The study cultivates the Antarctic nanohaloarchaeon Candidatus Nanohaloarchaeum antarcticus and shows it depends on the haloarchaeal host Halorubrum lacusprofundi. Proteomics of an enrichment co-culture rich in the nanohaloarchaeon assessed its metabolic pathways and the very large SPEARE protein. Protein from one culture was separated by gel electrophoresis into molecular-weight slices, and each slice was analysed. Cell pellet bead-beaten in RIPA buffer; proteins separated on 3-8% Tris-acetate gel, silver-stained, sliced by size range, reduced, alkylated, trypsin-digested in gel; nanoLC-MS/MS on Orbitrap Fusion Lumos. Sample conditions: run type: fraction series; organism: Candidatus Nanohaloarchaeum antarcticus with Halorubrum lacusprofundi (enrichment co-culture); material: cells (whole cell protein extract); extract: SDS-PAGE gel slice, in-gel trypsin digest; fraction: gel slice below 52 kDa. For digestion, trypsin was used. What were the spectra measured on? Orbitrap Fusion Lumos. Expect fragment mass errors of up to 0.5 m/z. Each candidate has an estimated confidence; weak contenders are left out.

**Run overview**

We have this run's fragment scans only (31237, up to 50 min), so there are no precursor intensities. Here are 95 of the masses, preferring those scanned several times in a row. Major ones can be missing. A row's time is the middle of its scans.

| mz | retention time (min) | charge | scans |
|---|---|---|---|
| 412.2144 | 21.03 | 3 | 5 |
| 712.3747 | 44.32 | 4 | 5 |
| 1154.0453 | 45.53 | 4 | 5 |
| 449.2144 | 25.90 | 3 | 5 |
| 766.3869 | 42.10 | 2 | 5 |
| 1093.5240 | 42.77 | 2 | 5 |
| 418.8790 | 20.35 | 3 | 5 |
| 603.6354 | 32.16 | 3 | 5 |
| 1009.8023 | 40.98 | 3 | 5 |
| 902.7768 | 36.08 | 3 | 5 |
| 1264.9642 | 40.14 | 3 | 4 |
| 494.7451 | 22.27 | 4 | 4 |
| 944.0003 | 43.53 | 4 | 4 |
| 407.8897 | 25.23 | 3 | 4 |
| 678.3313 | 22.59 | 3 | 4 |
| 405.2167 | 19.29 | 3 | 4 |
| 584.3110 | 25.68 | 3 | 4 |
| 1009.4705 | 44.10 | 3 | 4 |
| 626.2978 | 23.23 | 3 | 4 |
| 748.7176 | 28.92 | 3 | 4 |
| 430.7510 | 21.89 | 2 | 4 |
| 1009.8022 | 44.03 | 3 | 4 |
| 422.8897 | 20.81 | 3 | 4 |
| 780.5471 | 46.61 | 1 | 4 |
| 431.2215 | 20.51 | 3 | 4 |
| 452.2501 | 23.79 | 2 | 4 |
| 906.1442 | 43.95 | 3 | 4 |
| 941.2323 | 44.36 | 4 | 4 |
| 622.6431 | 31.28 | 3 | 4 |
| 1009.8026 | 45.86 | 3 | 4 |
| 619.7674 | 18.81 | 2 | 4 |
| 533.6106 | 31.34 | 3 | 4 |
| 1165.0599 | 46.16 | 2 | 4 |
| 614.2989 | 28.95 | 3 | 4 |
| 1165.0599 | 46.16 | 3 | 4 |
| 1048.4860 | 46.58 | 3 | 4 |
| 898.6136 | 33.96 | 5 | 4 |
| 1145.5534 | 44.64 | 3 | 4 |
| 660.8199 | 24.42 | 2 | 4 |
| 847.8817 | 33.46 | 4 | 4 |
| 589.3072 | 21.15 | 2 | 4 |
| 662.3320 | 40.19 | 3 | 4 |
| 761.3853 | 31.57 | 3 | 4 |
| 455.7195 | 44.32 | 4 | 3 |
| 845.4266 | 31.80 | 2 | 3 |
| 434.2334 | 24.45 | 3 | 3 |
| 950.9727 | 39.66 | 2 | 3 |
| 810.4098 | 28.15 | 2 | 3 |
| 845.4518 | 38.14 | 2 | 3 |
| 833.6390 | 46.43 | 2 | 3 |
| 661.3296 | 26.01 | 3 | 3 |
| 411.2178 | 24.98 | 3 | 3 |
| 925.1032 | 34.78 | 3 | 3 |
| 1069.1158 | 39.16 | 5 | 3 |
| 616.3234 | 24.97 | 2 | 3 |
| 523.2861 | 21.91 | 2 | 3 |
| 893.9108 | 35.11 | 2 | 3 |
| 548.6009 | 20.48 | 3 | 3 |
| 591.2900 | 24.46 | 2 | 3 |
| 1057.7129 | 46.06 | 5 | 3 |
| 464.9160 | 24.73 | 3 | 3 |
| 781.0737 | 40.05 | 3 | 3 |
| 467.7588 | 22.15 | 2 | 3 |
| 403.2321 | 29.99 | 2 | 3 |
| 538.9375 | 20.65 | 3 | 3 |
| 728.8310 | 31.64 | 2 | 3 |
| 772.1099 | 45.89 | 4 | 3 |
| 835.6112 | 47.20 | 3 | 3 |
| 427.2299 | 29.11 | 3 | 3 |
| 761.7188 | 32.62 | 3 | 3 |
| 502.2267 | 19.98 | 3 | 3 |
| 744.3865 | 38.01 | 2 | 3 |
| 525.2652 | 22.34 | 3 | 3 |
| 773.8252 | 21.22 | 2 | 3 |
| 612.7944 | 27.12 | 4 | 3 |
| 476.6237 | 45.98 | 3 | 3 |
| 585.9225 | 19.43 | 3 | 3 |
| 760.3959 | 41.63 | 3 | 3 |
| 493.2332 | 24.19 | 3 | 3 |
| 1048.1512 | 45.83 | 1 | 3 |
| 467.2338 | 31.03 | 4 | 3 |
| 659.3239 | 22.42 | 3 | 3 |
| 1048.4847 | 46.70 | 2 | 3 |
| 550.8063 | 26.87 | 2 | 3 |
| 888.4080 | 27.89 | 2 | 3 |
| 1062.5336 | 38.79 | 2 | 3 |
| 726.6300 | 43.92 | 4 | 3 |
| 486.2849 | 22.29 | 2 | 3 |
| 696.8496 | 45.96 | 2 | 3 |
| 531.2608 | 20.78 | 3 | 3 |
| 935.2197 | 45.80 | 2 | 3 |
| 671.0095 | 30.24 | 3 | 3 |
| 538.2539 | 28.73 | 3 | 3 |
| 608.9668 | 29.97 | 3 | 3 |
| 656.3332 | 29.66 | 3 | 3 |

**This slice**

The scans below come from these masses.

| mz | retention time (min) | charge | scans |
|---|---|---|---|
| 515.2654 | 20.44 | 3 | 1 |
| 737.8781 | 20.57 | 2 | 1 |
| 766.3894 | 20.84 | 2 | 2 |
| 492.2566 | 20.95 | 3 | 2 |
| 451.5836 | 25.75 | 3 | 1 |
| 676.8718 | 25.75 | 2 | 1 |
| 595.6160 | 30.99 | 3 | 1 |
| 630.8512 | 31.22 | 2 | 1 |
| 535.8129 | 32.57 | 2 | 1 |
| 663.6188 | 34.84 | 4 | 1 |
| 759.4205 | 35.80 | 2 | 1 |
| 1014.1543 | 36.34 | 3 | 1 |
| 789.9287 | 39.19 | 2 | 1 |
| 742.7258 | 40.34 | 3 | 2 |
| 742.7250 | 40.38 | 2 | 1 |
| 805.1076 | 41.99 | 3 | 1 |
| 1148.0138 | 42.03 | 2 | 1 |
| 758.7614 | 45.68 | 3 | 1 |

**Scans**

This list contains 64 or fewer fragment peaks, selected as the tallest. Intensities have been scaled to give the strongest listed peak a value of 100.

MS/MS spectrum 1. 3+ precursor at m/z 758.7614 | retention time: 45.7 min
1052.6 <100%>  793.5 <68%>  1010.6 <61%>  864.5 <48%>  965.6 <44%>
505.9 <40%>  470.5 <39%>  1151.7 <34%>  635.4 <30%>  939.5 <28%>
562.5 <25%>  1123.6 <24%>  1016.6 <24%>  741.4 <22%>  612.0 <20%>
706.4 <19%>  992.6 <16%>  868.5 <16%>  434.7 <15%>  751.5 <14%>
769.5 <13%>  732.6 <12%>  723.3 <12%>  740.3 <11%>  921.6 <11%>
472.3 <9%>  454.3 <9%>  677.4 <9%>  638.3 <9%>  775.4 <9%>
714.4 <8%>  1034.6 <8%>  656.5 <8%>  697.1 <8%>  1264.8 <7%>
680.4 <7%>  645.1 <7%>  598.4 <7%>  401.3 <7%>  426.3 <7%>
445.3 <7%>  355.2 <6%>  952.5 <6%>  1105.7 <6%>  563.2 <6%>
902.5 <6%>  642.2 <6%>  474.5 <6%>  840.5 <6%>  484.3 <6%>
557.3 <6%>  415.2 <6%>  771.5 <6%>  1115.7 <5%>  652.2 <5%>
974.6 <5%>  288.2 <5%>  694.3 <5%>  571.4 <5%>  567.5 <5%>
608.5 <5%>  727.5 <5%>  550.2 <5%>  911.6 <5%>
Peak annotations: {"288.2": "y2", "401.3": "y3", "472.3": "y4", "635.4": "y5", "706.4": "y6", "793.5": "y7", "864.5": "y8", "965.6": "y9", "1052.6": "y10", "1151.7": "y11", "1264.8": "y12", "355.2": "b4", "656.5": "b7", "769.5": "b8", "868.5": "b9", "939.5": "b10", "470.5": "b10^2", "1010.6": "b11", "505.9": "b11^2", "1123.6": "b12", "562.5": "b12^2", "612.0": "b13^2", "775.4": "y7-18", "1034.6": "y10-18", "567.5": "y11-18^2", "638.3": "b7-18", "921.6": "b10-18", "992.6": "b11-18", "1105.7": "b12-18", "732.6": "b16-18^2", "426.3": "a5", "840.5": "a9", "454.3": "b5 or y4-18", "741.4": "b16^2 or a8"}
Sequence: APDAVTTIVAALVSTASAYALIR
Reliability: very strong, 99%

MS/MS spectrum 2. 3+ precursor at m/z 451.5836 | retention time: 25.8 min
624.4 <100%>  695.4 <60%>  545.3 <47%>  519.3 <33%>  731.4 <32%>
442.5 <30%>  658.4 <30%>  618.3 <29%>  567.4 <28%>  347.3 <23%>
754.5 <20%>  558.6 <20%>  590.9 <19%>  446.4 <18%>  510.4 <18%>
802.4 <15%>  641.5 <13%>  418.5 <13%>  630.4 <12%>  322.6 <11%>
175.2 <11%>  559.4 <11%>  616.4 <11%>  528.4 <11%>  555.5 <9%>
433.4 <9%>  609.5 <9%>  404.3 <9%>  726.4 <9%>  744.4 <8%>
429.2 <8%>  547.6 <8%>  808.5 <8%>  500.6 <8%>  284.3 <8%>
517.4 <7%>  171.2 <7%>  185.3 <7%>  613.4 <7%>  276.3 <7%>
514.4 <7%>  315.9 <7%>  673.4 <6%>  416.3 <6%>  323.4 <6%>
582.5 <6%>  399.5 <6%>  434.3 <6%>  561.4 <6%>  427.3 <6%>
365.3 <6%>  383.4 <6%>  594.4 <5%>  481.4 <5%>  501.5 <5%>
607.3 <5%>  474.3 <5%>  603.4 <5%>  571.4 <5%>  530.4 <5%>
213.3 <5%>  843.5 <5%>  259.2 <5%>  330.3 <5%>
Peak annotations: {"175.2": "y1", "510.4": "y4", "567.4": "y5", "284.3": "y5^2", "624.4": "y6", "695.4": "y7", "808.5": "y8", "603.4": "y12^2", "446.4": "b4", "545.3": "b5", "658.4": "b6", "365.3": "b7^2", "843.5": "b9", "607.3": "y6-17", "429.2": "b4-17", "528.4": "b5-17", "517.4": "a5", "347.3": "y3 or b3"}
Sequence: M(+15.99)KAVVLAGGYATR
Reliability: very strong, 99%

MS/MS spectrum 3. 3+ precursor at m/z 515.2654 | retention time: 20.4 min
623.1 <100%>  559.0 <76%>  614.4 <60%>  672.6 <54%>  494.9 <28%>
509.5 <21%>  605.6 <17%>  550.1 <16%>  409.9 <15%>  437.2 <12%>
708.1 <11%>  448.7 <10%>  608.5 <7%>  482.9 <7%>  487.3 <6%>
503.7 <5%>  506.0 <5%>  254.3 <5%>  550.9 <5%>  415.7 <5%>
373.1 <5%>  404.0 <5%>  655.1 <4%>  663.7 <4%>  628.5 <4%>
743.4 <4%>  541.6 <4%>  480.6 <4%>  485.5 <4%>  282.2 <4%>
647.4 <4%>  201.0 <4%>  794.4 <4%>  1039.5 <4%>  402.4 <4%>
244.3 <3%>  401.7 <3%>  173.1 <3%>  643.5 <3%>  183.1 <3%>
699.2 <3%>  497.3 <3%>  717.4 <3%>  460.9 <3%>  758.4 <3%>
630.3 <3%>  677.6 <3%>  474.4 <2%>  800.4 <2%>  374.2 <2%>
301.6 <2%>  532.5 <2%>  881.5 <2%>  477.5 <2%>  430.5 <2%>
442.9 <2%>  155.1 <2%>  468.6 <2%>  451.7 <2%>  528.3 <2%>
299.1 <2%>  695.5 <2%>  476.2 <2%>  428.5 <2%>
Peak annotations: {"487.3": "y4", "717.4": "y6", "437.2": "y7^2", "494.9": "y8^2", "559.0": "y9^2", "623.1": "y10^2", "672.6": "y11^2", "448.7": "y11^3", "708.1": "y12^2", "201.0": "b2", "550.1": "y9-18^2", "183.1": "b2-18", "282.2": "b3-18", "173.1": "a2", "409.9": "y10-18^3 or y10-17^3", "509.5": "p-18^3"}
Sequence: EAVQQDRDDLARK
Reliability: very strong, 99%

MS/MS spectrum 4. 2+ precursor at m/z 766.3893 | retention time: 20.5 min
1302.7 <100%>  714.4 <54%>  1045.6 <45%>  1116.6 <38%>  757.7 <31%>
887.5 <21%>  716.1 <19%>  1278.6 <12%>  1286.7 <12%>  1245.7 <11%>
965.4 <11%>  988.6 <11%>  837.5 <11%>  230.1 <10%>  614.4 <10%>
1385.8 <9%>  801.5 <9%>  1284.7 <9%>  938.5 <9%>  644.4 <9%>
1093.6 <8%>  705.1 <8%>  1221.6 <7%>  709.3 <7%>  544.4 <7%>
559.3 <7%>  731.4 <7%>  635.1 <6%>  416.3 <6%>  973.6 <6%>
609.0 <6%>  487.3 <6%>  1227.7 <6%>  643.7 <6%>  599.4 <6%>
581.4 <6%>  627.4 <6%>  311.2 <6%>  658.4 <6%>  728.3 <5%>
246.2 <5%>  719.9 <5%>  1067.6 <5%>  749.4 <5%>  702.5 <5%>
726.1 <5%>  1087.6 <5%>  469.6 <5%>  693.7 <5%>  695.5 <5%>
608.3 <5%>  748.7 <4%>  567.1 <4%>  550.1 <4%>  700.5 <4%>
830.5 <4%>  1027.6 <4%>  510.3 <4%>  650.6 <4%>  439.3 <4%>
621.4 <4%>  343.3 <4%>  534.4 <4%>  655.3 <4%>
Peak annotations: {"246.2": "y2", "559.3": "y5", "658.4": "y6", "830.5": "y7", "887.5": "y8", "988.6": "y9", "1045.6": "y10", "1116.6": "y11", "1245.7": "y12", "1302.7": "y13", "716.1": "y14^2", "230.1": "b2", "416.3": "b4", "487.3": "b5", "544.4": "b6", "702.5": "b8", "973.6": "b10", "1087.6": "b11", "1286.7": "b13", "1385.8": "b14", "1027.6": "y10-18", "1227.7": "y12-18", "614.4": "y12-18^2", "1284.7": "y13-18", "627.4": "b7-18", "757.7": "p-18^2"}
Sequence: TKGEAGTGD(+57.02)VNQAVK
Reliability: strong, 90%

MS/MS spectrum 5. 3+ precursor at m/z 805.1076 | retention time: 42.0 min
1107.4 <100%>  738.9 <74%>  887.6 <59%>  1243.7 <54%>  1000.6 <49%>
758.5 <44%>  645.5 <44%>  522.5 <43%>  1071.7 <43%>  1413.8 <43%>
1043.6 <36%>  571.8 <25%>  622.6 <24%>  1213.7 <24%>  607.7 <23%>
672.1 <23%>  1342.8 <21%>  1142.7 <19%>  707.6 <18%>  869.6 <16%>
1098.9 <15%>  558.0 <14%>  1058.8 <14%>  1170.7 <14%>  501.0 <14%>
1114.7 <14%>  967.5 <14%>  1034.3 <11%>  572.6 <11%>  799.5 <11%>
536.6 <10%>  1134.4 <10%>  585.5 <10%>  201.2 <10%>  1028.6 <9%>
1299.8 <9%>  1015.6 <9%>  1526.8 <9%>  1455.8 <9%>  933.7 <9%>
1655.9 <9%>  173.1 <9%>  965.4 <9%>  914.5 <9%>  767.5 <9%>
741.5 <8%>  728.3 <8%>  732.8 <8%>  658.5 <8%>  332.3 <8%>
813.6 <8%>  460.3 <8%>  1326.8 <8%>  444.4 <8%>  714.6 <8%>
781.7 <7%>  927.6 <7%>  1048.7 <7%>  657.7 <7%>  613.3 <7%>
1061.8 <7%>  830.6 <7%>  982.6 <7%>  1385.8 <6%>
Peak annotations: {"332.3": "y3", "460.3": "y4", "645.5": "y6", "758.5": "y7", "887.6": "y8", "444.4": "y8^2", "1000.6": "y9", "501.0": "y9^2", "1071.7": "y10", "536.6": "y10^2", "1170.7": "y11", "1299.8": "y12", "965.4": "y17^2", "1015.6": "y18^2", "1058.8": "y19^2", "1107.4": "y20^2", "738.9": "y20^3", "781.7": "y21^3", "201.2": "b2", "967.5": "b9", "1114.7": "b10", "558.0": "b10^2", "1243.7": "b11", "622.6": "b11^2", "1342.8": "b12", "672.1": "b12^2", "1413.8": "b13", "707.6": "b13^2", "1526.8": "b14", "1655.9": "b15", "1134.4": "b21^2", "741.5": "y7-17", "869.6": "y8-18", "982.6": "y9-18", "613.3": "b11-18^2", "173.1": "a2", "1385.8": "a13", "799.5": "p-18^3"}
Sequence: AEPSVIRDVFEVAIELGQKGQK
Reliability: very strong, 99%

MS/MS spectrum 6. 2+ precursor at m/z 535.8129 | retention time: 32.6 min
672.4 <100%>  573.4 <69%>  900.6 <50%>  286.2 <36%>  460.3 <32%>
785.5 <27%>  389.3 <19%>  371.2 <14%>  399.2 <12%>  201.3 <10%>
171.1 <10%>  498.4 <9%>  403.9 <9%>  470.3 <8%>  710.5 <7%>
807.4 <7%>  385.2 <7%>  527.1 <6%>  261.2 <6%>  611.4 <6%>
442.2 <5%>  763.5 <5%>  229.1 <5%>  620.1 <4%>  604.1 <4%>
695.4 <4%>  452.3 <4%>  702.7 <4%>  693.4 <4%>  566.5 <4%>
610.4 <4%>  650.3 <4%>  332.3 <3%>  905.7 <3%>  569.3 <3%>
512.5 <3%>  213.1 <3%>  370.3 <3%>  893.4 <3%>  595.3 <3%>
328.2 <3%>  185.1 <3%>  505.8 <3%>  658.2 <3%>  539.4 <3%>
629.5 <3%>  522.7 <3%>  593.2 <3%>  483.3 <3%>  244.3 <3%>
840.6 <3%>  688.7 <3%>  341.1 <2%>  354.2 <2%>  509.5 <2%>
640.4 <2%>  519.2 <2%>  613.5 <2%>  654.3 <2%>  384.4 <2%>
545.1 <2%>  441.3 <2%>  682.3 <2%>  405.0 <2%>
Peak annotations: {"261.2": "y3", "332.3": "y4", "389.3": "y5", "460.3": "y6", "573.4": "y7", "672.4": "y8", "785.5": "y9", "900.6": "y10", "171.1": "b2", "286.2": "b3", "399.2": "b4", "498.4": "b5", "611.4": "b6", "470.3": "a5", "371.2": "a4 or y5-18"}
Sequence: GLDIVIAGAGGK
Reliability: very strong, 98%

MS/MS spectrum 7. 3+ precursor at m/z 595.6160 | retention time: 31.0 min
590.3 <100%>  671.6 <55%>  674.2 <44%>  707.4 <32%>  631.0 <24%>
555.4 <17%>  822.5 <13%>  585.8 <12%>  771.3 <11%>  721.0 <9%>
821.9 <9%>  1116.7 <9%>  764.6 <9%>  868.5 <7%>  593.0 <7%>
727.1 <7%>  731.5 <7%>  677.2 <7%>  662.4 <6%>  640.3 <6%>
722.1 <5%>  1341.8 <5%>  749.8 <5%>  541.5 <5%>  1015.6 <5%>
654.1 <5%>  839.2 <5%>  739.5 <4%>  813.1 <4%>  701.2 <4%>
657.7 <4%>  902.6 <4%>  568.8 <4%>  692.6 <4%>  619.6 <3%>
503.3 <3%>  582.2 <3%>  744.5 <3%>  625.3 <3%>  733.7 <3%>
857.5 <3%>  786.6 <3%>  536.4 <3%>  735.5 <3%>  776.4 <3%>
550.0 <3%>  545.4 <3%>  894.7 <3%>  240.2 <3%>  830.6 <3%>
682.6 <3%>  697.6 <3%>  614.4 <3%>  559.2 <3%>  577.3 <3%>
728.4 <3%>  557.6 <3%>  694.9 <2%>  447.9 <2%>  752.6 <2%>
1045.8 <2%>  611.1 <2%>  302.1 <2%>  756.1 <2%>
Peak annotations: {"545.4": "y4", "731.5": "y5", "868.5": "y6", "1015.6": "y7", "1116.7": "y8", "1341.8": "y10", "671.6": "y10^2", "764.6": "y12^2", "821.9": "y13^2", "857.5": "y14^2", "240.2": "b3-18"}
Sequence: AADGEPQTFHWQIER
Reliability: very strong, 98%

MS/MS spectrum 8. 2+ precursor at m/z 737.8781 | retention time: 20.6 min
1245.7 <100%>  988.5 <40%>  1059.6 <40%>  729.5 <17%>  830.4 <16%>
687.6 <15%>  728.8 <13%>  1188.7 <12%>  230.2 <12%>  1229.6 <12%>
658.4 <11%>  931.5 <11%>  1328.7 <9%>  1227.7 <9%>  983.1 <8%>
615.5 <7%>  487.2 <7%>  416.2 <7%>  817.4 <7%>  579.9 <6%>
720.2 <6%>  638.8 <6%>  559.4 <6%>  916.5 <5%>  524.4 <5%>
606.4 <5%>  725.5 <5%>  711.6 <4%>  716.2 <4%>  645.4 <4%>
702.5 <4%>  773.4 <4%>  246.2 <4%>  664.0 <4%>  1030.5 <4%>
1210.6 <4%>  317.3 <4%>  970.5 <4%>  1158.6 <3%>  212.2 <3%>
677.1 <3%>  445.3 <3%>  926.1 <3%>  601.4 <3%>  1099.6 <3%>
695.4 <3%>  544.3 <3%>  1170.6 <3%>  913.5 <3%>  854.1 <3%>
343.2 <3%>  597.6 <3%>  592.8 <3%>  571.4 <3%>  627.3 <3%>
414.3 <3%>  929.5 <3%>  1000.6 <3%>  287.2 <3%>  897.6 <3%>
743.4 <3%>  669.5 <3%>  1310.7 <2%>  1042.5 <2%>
Against scan 4, this peptide measures about 57.02 Da lighter. Recurring here: scan 4's b2, b4, b5, b6, y2, y5 and y6. Moved by the same mass: that scan's b8 to 645.4 (b7 here), b10 to 916.5, b11 to 1030.5, b13 to 1229.6, b14 to 1328.7.
Peak annotations: {"246.2": "y2", "317.3": "y3", "445.3": "y4", "559.4": "y5", "658.4": "y6", "773.4": "y7", "830.4": "y8", "931.5": "y9", "988.5": "y10", "1059.6": "y11", "1188.7": "y12", "1245.7": "y13", "687.6": "y14^2", "230.2": "b2", "287.2": "b3", "416.2": "b4", "487.2": "b5", "544.3": "b6", "645.4": "b7", "817.4": "b9", "916.5": "b10", "1030.5": "b11", "1158.6": "b12", "1229.6": "b13", "1328.7": "b14", "913.5": "y9-18", "970.5": "y10-18", "1042.5": "y11-17", "1170.6": "y12-18", "212.2": "b2-18", "627.3": "b7-18", "1310.7": "b14-18", "728.8": "p-18^2"}
Sequence: TKGEAGTGDVNQAVK
Reliability: very strong, 99%

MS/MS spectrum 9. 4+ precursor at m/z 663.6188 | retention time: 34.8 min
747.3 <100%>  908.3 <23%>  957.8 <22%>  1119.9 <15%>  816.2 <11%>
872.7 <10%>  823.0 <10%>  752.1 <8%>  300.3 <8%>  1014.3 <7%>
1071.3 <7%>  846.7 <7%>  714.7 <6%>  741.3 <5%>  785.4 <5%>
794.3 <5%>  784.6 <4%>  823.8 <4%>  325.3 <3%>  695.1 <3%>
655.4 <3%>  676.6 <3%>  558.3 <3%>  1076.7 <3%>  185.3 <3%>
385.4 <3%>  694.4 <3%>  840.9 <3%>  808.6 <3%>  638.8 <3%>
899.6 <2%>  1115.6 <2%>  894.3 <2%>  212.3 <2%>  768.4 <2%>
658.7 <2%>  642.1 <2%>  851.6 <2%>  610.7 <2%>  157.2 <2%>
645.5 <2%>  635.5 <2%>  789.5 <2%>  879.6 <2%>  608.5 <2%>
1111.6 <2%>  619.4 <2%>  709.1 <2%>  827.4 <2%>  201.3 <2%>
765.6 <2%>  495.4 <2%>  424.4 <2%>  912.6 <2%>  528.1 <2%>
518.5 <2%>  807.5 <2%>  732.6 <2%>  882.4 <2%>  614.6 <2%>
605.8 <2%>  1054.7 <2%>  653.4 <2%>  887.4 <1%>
Peak annotations: {"645.5": "y5", "694.4": "y13^2", "752.1": "y14^2", "816.2": "y15^2", "872.7": "y16^2", "908.3": "y17^2", "957.8": "y18^2", "1014.3": "y19^2", "1071.3": "y20^2", "1119.9": "y21^2", "823.0": "y23^3", "185.3": "b2", "300.3": "b3", "747.3": "b15^2"}
Sequence: LADIPNIVAIKDATGNVSRGEELVR via the M+1 peak
Reliability: very strong, 99%

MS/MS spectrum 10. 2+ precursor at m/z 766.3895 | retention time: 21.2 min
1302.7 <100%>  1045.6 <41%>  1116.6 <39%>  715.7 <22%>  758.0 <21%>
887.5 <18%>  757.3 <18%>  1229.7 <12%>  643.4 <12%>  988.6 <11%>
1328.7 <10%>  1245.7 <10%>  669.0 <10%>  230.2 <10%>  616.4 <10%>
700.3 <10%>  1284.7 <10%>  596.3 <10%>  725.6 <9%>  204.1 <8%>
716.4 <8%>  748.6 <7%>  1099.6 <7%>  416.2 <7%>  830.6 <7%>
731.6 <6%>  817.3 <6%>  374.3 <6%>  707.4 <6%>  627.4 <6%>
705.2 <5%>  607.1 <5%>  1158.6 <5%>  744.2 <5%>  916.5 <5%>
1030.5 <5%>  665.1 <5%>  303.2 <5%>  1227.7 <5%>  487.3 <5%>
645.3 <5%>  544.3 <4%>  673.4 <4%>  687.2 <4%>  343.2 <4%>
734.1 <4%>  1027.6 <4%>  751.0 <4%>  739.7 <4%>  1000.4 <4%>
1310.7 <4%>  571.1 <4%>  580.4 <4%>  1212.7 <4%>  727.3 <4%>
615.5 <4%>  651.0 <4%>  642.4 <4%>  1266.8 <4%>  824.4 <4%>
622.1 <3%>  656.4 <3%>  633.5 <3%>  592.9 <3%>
Peak annotations: nothing assigned
Sequence: unassigned

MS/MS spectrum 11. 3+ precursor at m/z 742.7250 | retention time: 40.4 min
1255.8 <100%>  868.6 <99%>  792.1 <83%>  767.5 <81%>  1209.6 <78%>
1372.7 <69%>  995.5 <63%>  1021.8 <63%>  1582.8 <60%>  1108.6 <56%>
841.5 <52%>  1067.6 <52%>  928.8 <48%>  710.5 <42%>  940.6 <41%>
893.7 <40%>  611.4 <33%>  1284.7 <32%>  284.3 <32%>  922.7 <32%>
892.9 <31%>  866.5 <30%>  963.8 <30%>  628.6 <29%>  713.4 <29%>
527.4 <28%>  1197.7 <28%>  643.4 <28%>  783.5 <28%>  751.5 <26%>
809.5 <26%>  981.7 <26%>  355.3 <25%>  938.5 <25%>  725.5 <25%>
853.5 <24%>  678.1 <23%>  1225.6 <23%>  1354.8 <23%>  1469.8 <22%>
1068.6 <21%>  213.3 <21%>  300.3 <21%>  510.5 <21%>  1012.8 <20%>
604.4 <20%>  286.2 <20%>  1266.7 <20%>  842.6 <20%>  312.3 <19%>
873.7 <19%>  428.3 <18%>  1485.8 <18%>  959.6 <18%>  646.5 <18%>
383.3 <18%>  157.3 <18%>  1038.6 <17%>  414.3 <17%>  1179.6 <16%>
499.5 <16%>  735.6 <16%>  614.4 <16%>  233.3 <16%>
Peak annotations: {"646.5": "y5", "959.6": "y8", "1255.8": "y11", "628.6": "y11^2", "1354.8": "y12", "678.1": "y12^2", "1469.8": "y13", "735.6": "y13^2", "892.9": "y16^2", "928.8": "y17^2", "643.4": "y18^3", "1021.8": "y19^2", "300.3": "b3", "940.6": "b18^2", "1012.8": "y19-18^2", "414.3": "a5"}
Sequence: ALDAATDVDVPAKVVDWLEAK
Reliability: very strong, 99%

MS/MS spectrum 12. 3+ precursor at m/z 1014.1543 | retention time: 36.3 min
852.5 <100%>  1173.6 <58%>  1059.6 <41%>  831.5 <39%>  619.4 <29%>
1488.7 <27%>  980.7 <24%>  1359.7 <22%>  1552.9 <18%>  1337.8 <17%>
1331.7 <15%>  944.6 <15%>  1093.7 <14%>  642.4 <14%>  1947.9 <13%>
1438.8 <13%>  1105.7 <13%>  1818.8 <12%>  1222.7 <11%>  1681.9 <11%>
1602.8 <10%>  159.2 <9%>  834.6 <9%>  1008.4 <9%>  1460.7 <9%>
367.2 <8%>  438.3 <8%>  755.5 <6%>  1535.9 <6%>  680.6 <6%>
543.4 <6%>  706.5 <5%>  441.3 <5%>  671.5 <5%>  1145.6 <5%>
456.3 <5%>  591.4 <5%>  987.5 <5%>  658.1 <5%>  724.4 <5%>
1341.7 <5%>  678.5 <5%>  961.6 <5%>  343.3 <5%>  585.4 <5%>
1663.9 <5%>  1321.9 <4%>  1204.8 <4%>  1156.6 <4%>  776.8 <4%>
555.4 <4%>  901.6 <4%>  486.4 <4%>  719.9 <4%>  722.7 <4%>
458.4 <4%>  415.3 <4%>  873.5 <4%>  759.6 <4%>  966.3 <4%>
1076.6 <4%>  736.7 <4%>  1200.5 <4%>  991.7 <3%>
Peak annotations: nothing assigned
Sequence: unidentified

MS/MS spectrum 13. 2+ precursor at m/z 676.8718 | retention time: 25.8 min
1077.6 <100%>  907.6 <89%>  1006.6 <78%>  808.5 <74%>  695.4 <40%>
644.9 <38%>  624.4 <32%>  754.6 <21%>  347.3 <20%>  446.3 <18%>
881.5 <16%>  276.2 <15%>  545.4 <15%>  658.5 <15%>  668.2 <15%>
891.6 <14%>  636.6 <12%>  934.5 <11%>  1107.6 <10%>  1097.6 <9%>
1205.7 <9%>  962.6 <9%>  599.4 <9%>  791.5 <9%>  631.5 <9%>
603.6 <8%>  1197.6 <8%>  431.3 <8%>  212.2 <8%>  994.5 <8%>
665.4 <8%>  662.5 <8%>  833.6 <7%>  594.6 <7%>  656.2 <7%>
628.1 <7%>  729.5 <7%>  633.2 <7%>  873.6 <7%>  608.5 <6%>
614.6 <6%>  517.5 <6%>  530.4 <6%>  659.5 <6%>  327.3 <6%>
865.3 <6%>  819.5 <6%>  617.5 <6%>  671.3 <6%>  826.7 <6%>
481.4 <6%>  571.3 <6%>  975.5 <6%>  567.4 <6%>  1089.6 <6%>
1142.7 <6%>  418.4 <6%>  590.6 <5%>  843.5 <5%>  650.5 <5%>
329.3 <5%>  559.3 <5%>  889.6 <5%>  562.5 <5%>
Same neutral mass as scan 2, in a different charge state and at about the same time. Recurring here: that scan's b5, b6, b9, y5, y6, y7, y8 and y12^2.
Peak annotations: {"567.4": "y5", "624.4": "y6", "695.4": "y7", "808.5": "y8", "907.6": "y9", "1006.6": "y10", "1077.6": "y11", "1205.7": "y12", "603.6": "y12^2", "446.3": "b4", "545.4": "b5", "658.5": "b6", "729.5": "b7", "843.5": "b9", "791.5": "y8-17", "889.6": "y9-18", "418.4": "a4", "517.5": "a5", "276.2": "b2 or y2", "347.3": "y3 or b3", "668.2": "p-18^2", "659.5": "b6 isotope"}
Sequence: M(+15.99)KAVVLAGGYATR
Reliability: very strong, 99%

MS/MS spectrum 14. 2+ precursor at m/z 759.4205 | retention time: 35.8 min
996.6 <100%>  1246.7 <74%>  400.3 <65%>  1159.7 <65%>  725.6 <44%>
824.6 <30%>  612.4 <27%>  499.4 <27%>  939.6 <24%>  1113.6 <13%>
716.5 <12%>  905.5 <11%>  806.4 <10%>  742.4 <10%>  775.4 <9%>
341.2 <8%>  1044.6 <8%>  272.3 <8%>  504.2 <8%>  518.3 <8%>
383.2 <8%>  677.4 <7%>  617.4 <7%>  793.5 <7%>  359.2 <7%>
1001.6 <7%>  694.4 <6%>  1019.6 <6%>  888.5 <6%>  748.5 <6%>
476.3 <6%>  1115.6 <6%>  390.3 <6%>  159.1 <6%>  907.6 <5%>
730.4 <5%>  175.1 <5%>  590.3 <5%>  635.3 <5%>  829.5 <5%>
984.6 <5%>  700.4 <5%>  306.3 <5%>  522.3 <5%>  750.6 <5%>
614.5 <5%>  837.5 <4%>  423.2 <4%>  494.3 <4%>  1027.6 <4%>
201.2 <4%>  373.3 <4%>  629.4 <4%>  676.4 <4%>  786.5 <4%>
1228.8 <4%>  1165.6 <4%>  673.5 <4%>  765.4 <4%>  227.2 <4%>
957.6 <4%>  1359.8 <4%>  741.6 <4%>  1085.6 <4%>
Peak annotations: {"175.1": "y1", "400.3": "y3", "499.4": "y4", "612.4": "y5", "725.6": "y6", "824.6": "y7", "939.6": "y8", "996.6": "y9", "1159.7": "y10", "1246.7": "y11", "1359.8": "y12", "159.1": "b2", "272.3": "b3", "359.2": "b4", "522.3": "b5", "694.4": "b7", "793.5": "b8", "1019.6": "b10", "383.2": "y3-17", "1228.8": "y11-18", "341.2": "b4-18", "504.2": "b5-18", "676.4": "b7-18", "775.4": "b8-18", "888.5": "b9-18", "1001.6": "b10-18", "494.3": "a5", "765.4": "a8", "750.6": "p-18^2"}
Sequence: TGLSYGDVLLVPQR
Reliability: very strong, 99%

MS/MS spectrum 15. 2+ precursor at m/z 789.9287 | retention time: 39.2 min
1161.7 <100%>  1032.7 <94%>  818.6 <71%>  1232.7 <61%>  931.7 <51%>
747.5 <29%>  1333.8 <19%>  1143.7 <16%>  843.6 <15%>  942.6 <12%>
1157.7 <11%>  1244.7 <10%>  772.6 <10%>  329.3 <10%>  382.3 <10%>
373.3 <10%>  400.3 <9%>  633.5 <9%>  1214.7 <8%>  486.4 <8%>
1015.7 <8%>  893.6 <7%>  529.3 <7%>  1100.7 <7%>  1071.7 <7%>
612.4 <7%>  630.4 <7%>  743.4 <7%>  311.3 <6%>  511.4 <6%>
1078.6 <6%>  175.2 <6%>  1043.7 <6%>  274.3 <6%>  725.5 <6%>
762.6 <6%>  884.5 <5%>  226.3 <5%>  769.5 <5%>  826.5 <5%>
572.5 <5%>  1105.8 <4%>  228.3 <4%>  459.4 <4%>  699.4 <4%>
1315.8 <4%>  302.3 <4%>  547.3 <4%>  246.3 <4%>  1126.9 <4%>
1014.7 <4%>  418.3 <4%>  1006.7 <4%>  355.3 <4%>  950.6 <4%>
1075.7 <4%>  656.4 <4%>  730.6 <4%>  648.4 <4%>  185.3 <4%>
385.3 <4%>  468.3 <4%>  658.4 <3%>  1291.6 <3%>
Peak annotations: {"175.2": "y1", "274.3": "y2", "373.3": "y3", "486.4": "y4", "633.5": "y5", "747.5": "y6", "818.6": "y7", "931.7": "y8", "1032.7": "y9", "1161.7": "y10", "1232.7": "y11", "1333.8": "y12", "246.3": "b3", "418.3": "b5", "547.3": "b6", "648.4": "b7", "355.3": "y3-18", "468.3": "y4-18", "730.6": "y6-17", "1014.7": "y9-18", "1015.7": "y9-17", "1143.7": "y10-18", "1214.7": "y11-18", "1315.8": "y12-18", "228.3": "b3-18", "329.3": "b4-18", "400.3": "b5-18", "529.3": "b6-18", "630.4": "b7-18", "743.4": "b8-18", "1075.7": "b11-18"}
Sequence: SGTTAETLANFLVVR
Reliability: very strong, 99%

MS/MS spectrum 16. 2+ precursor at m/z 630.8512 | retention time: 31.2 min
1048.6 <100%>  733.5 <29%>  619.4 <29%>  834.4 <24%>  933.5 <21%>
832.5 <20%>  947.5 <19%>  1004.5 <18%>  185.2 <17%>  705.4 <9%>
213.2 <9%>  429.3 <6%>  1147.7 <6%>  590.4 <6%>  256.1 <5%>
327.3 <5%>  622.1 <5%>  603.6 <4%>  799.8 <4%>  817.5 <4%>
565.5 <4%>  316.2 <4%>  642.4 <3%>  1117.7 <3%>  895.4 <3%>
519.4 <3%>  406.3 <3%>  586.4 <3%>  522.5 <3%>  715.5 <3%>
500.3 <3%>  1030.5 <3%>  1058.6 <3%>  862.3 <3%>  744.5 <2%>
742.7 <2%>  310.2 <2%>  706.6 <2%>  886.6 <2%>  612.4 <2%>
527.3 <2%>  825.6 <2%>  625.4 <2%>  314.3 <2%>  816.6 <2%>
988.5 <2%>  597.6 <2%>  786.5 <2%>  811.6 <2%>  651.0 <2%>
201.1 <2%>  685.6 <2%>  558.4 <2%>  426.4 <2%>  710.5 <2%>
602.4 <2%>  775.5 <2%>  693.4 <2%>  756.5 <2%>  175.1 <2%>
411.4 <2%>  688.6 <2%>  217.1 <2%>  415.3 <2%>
Peak annotations: {"175.1": "y1", "522.5": "y4", "619.4": "y5", "310.2": "y5^2", "733.5": "y6", "832.5": "y7", "947.5": "y8", "1048.6": "y9", "1147.7": "y10", "213.2": "b2", "314.3": "b3", "429.3": "b4", "642.4": "b6", "715.5": "y6-18", "1030.5": "y9-18", "625.4": "b6-17", "185.2": "a2", "500.3": "a5", "1058.6": "a10"}
Sequence: LVTDVNPYLAR
Reliability: very strong, 99%

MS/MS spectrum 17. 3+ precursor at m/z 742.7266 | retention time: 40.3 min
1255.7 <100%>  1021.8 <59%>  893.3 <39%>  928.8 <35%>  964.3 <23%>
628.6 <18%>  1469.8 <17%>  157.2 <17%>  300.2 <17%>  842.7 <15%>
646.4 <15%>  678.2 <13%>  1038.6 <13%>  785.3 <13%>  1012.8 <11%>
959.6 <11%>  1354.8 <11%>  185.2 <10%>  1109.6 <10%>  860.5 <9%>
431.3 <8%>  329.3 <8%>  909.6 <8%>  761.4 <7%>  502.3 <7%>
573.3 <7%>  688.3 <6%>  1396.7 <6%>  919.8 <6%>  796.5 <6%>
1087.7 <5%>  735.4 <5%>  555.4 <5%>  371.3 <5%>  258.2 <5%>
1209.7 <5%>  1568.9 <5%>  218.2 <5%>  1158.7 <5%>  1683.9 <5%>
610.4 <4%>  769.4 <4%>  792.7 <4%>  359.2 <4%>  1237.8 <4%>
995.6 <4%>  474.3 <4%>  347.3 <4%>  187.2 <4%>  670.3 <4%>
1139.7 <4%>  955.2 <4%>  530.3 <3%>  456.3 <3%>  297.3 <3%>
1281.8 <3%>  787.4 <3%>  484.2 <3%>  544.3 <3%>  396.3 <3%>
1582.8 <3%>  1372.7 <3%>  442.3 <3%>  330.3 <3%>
Same precursor as scan 11 and at about the same time. The peaks in common include that scan's y11^2, y12, y12^2, y13, y13^2, y16^2, y17^2 and y19^2.
Peak annotations: {"218.2": "y2", "347.3": "y3", "646.4": "y5", "761.4": "y6", "860.5": "y7", "959.6": "y8", "1087.7": "y9", "544.3": "y9^2", "1158.7": "y10", "1255.7": "y11", "628.6": "y11^2", "1354.8": "y12", "678.2": "y12^2", "1469.8": "y13", "735.4": "y13^2", "1568.9": "y14", "785.3": "y14^2", "1683.9": "y15", "842.7": "y15^2", "893.3": "y16^2", "928.8": "y17^2", "964.3": "y18^2", "1021.8": "y19^2", "185.2": "b2", "300.2": "b3", "371.3": "b4", "1139.7": "b12", "329.3": "y3-18", "1237.8": "y11-18", "955.2": "y18-18^2", "1012.8": "y19-18^2", "157.2": "a2"}
Sequence: ALDAATDVDVPAKVVDWLEAK
Reliability: very strong, 99%

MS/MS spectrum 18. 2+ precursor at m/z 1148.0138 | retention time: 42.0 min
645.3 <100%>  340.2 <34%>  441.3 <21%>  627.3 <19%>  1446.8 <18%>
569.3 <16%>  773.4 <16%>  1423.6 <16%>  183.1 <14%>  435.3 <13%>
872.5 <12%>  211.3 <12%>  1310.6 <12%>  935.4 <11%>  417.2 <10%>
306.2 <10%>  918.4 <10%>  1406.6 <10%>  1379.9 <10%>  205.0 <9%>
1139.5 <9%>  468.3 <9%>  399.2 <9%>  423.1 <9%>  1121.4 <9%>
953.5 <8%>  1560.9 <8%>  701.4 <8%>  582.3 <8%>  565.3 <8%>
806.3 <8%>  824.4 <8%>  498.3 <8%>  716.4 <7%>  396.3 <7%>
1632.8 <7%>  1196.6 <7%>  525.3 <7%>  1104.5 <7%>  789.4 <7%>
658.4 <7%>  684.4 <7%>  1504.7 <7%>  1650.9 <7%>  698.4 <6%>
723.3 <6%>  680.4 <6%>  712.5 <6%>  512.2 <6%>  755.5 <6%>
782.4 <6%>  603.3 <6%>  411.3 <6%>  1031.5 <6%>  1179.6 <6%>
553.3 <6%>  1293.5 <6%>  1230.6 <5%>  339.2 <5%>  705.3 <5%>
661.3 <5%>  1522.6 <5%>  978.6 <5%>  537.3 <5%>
Peak annotations: {"205.0": "y2", "306.2": "y3", "435.3": "y4", "645.3": "y6", "716.4": "y7", "773.4": "y8", "872.5": "y9", "537.3": "b5", "723.3": "b6", "824.4": "b7", "953.5": "b8", "1139.5": "b9", "1196.6": "b10", "1310.6": "b11", "1423.6": "b12", "1522.6": "b13", "1650.9": "b15", "417.2": "y4-18", "627.3": "y6-18", "698.4": "y7-18", "755.5": "y8-18", "705.3": "b6-18", "806.3": "b7-18", "935.4": "b8-18", "1121.4": "b9-18", "1179.6": "b10-17", "1293.5": "b11-17", "1406.6": "b12-17", "1504.7": "b13-18", "1632.8": "b15-18"}
Sequence: NYDGSWTEWGNLVGAPIETGE
Reliability: very strong, 99%

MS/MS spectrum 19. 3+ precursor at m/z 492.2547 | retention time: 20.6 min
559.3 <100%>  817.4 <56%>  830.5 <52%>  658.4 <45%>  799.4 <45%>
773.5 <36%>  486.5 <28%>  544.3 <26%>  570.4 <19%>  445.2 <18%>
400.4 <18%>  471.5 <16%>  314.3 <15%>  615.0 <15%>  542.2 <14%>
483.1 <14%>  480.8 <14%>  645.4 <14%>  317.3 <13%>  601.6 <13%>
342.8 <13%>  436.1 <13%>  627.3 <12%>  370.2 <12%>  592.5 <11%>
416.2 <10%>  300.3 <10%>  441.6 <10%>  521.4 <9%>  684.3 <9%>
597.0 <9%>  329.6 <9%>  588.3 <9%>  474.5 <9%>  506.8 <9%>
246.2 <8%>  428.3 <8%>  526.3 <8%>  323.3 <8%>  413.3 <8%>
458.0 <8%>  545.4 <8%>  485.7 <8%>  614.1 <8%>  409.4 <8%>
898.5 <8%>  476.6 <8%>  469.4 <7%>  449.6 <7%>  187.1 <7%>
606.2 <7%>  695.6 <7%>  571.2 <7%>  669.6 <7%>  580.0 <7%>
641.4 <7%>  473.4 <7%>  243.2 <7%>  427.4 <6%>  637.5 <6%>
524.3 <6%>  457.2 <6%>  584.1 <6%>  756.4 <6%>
The same neutral mass as scan 8, in a different charge state and at about the same time. The peaks in common include that scan's b9, y2, y3, y4, y5, y6, y7 and y8.
Peak annotations: {"246.2": "y2", "317.3": "y3", "445.2": "y4", "559.3": "y5", "658.4": "y6", "773.5": "y7", "830.5": "y8", "416.2": "b4", "544.3": "b6", "645.4": "b7", "323.3": "b7^2", "817.4": "b9", "409.4": "b9^2", "580.0": "b12^2", "300.3": "y3-17", "641.4": "y6-17", "756.4": "y7-17", "457.2": "y9-18^2", "521.4": "y11-18^2", "526.3": "b6-18", "627.3": "b7-18", "314.3": "b7-18^2", "684.3": "b8-18", "342.8": "b8-18^2", "799.4": "b9-18", "400.4": "b9-18^2", "898.5": "b10-18", "506.8": "b11-18^2", "545.4": "b6 isotope"}
Sequence: TKGEAGTGDVNQAVK
Reliability: very strong, 99%

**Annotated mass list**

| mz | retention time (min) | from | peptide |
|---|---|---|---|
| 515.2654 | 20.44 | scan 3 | EAVQQDRDDLARK |
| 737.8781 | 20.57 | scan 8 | TKGEAGTGDVNQAVK |
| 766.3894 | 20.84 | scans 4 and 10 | TKGEAGTGD(+57.02)VNQAVK |
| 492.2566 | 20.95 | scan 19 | TKGEAGTGDVNQAVK |
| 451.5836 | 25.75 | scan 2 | M(+15.99)KAVVLAGGYATR |
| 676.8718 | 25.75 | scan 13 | M(+15.99)KAVVLAGGYATR |
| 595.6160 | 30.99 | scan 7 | AADGEPQTFHWQIER |
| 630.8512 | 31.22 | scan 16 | LVTDVNPYLAR |
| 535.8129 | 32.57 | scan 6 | GLDIVIAGAGGK |
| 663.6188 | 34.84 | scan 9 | LADIPNIVAIKDATGNVSRGEELVR via the M+1 peak |
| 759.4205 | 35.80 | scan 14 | TGLSYGDVLLVPQR |
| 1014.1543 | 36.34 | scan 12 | unknown |
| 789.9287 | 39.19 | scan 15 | SGTTAETLANFLVVR |
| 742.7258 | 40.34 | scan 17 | ALDAATDVDVPAKVVDWLEAK |
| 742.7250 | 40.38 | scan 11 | ALDAATDVDVPAKVVDWLEAK |
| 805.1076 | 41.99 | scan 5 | AEPSVIRDVFEVAIELGQKGQK |
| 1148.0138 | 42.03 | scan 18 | NYDGSWTEWGNLVGAPIETGE |
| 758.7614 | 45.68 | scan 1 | APDAVTTIVAALVSTASAYALIR |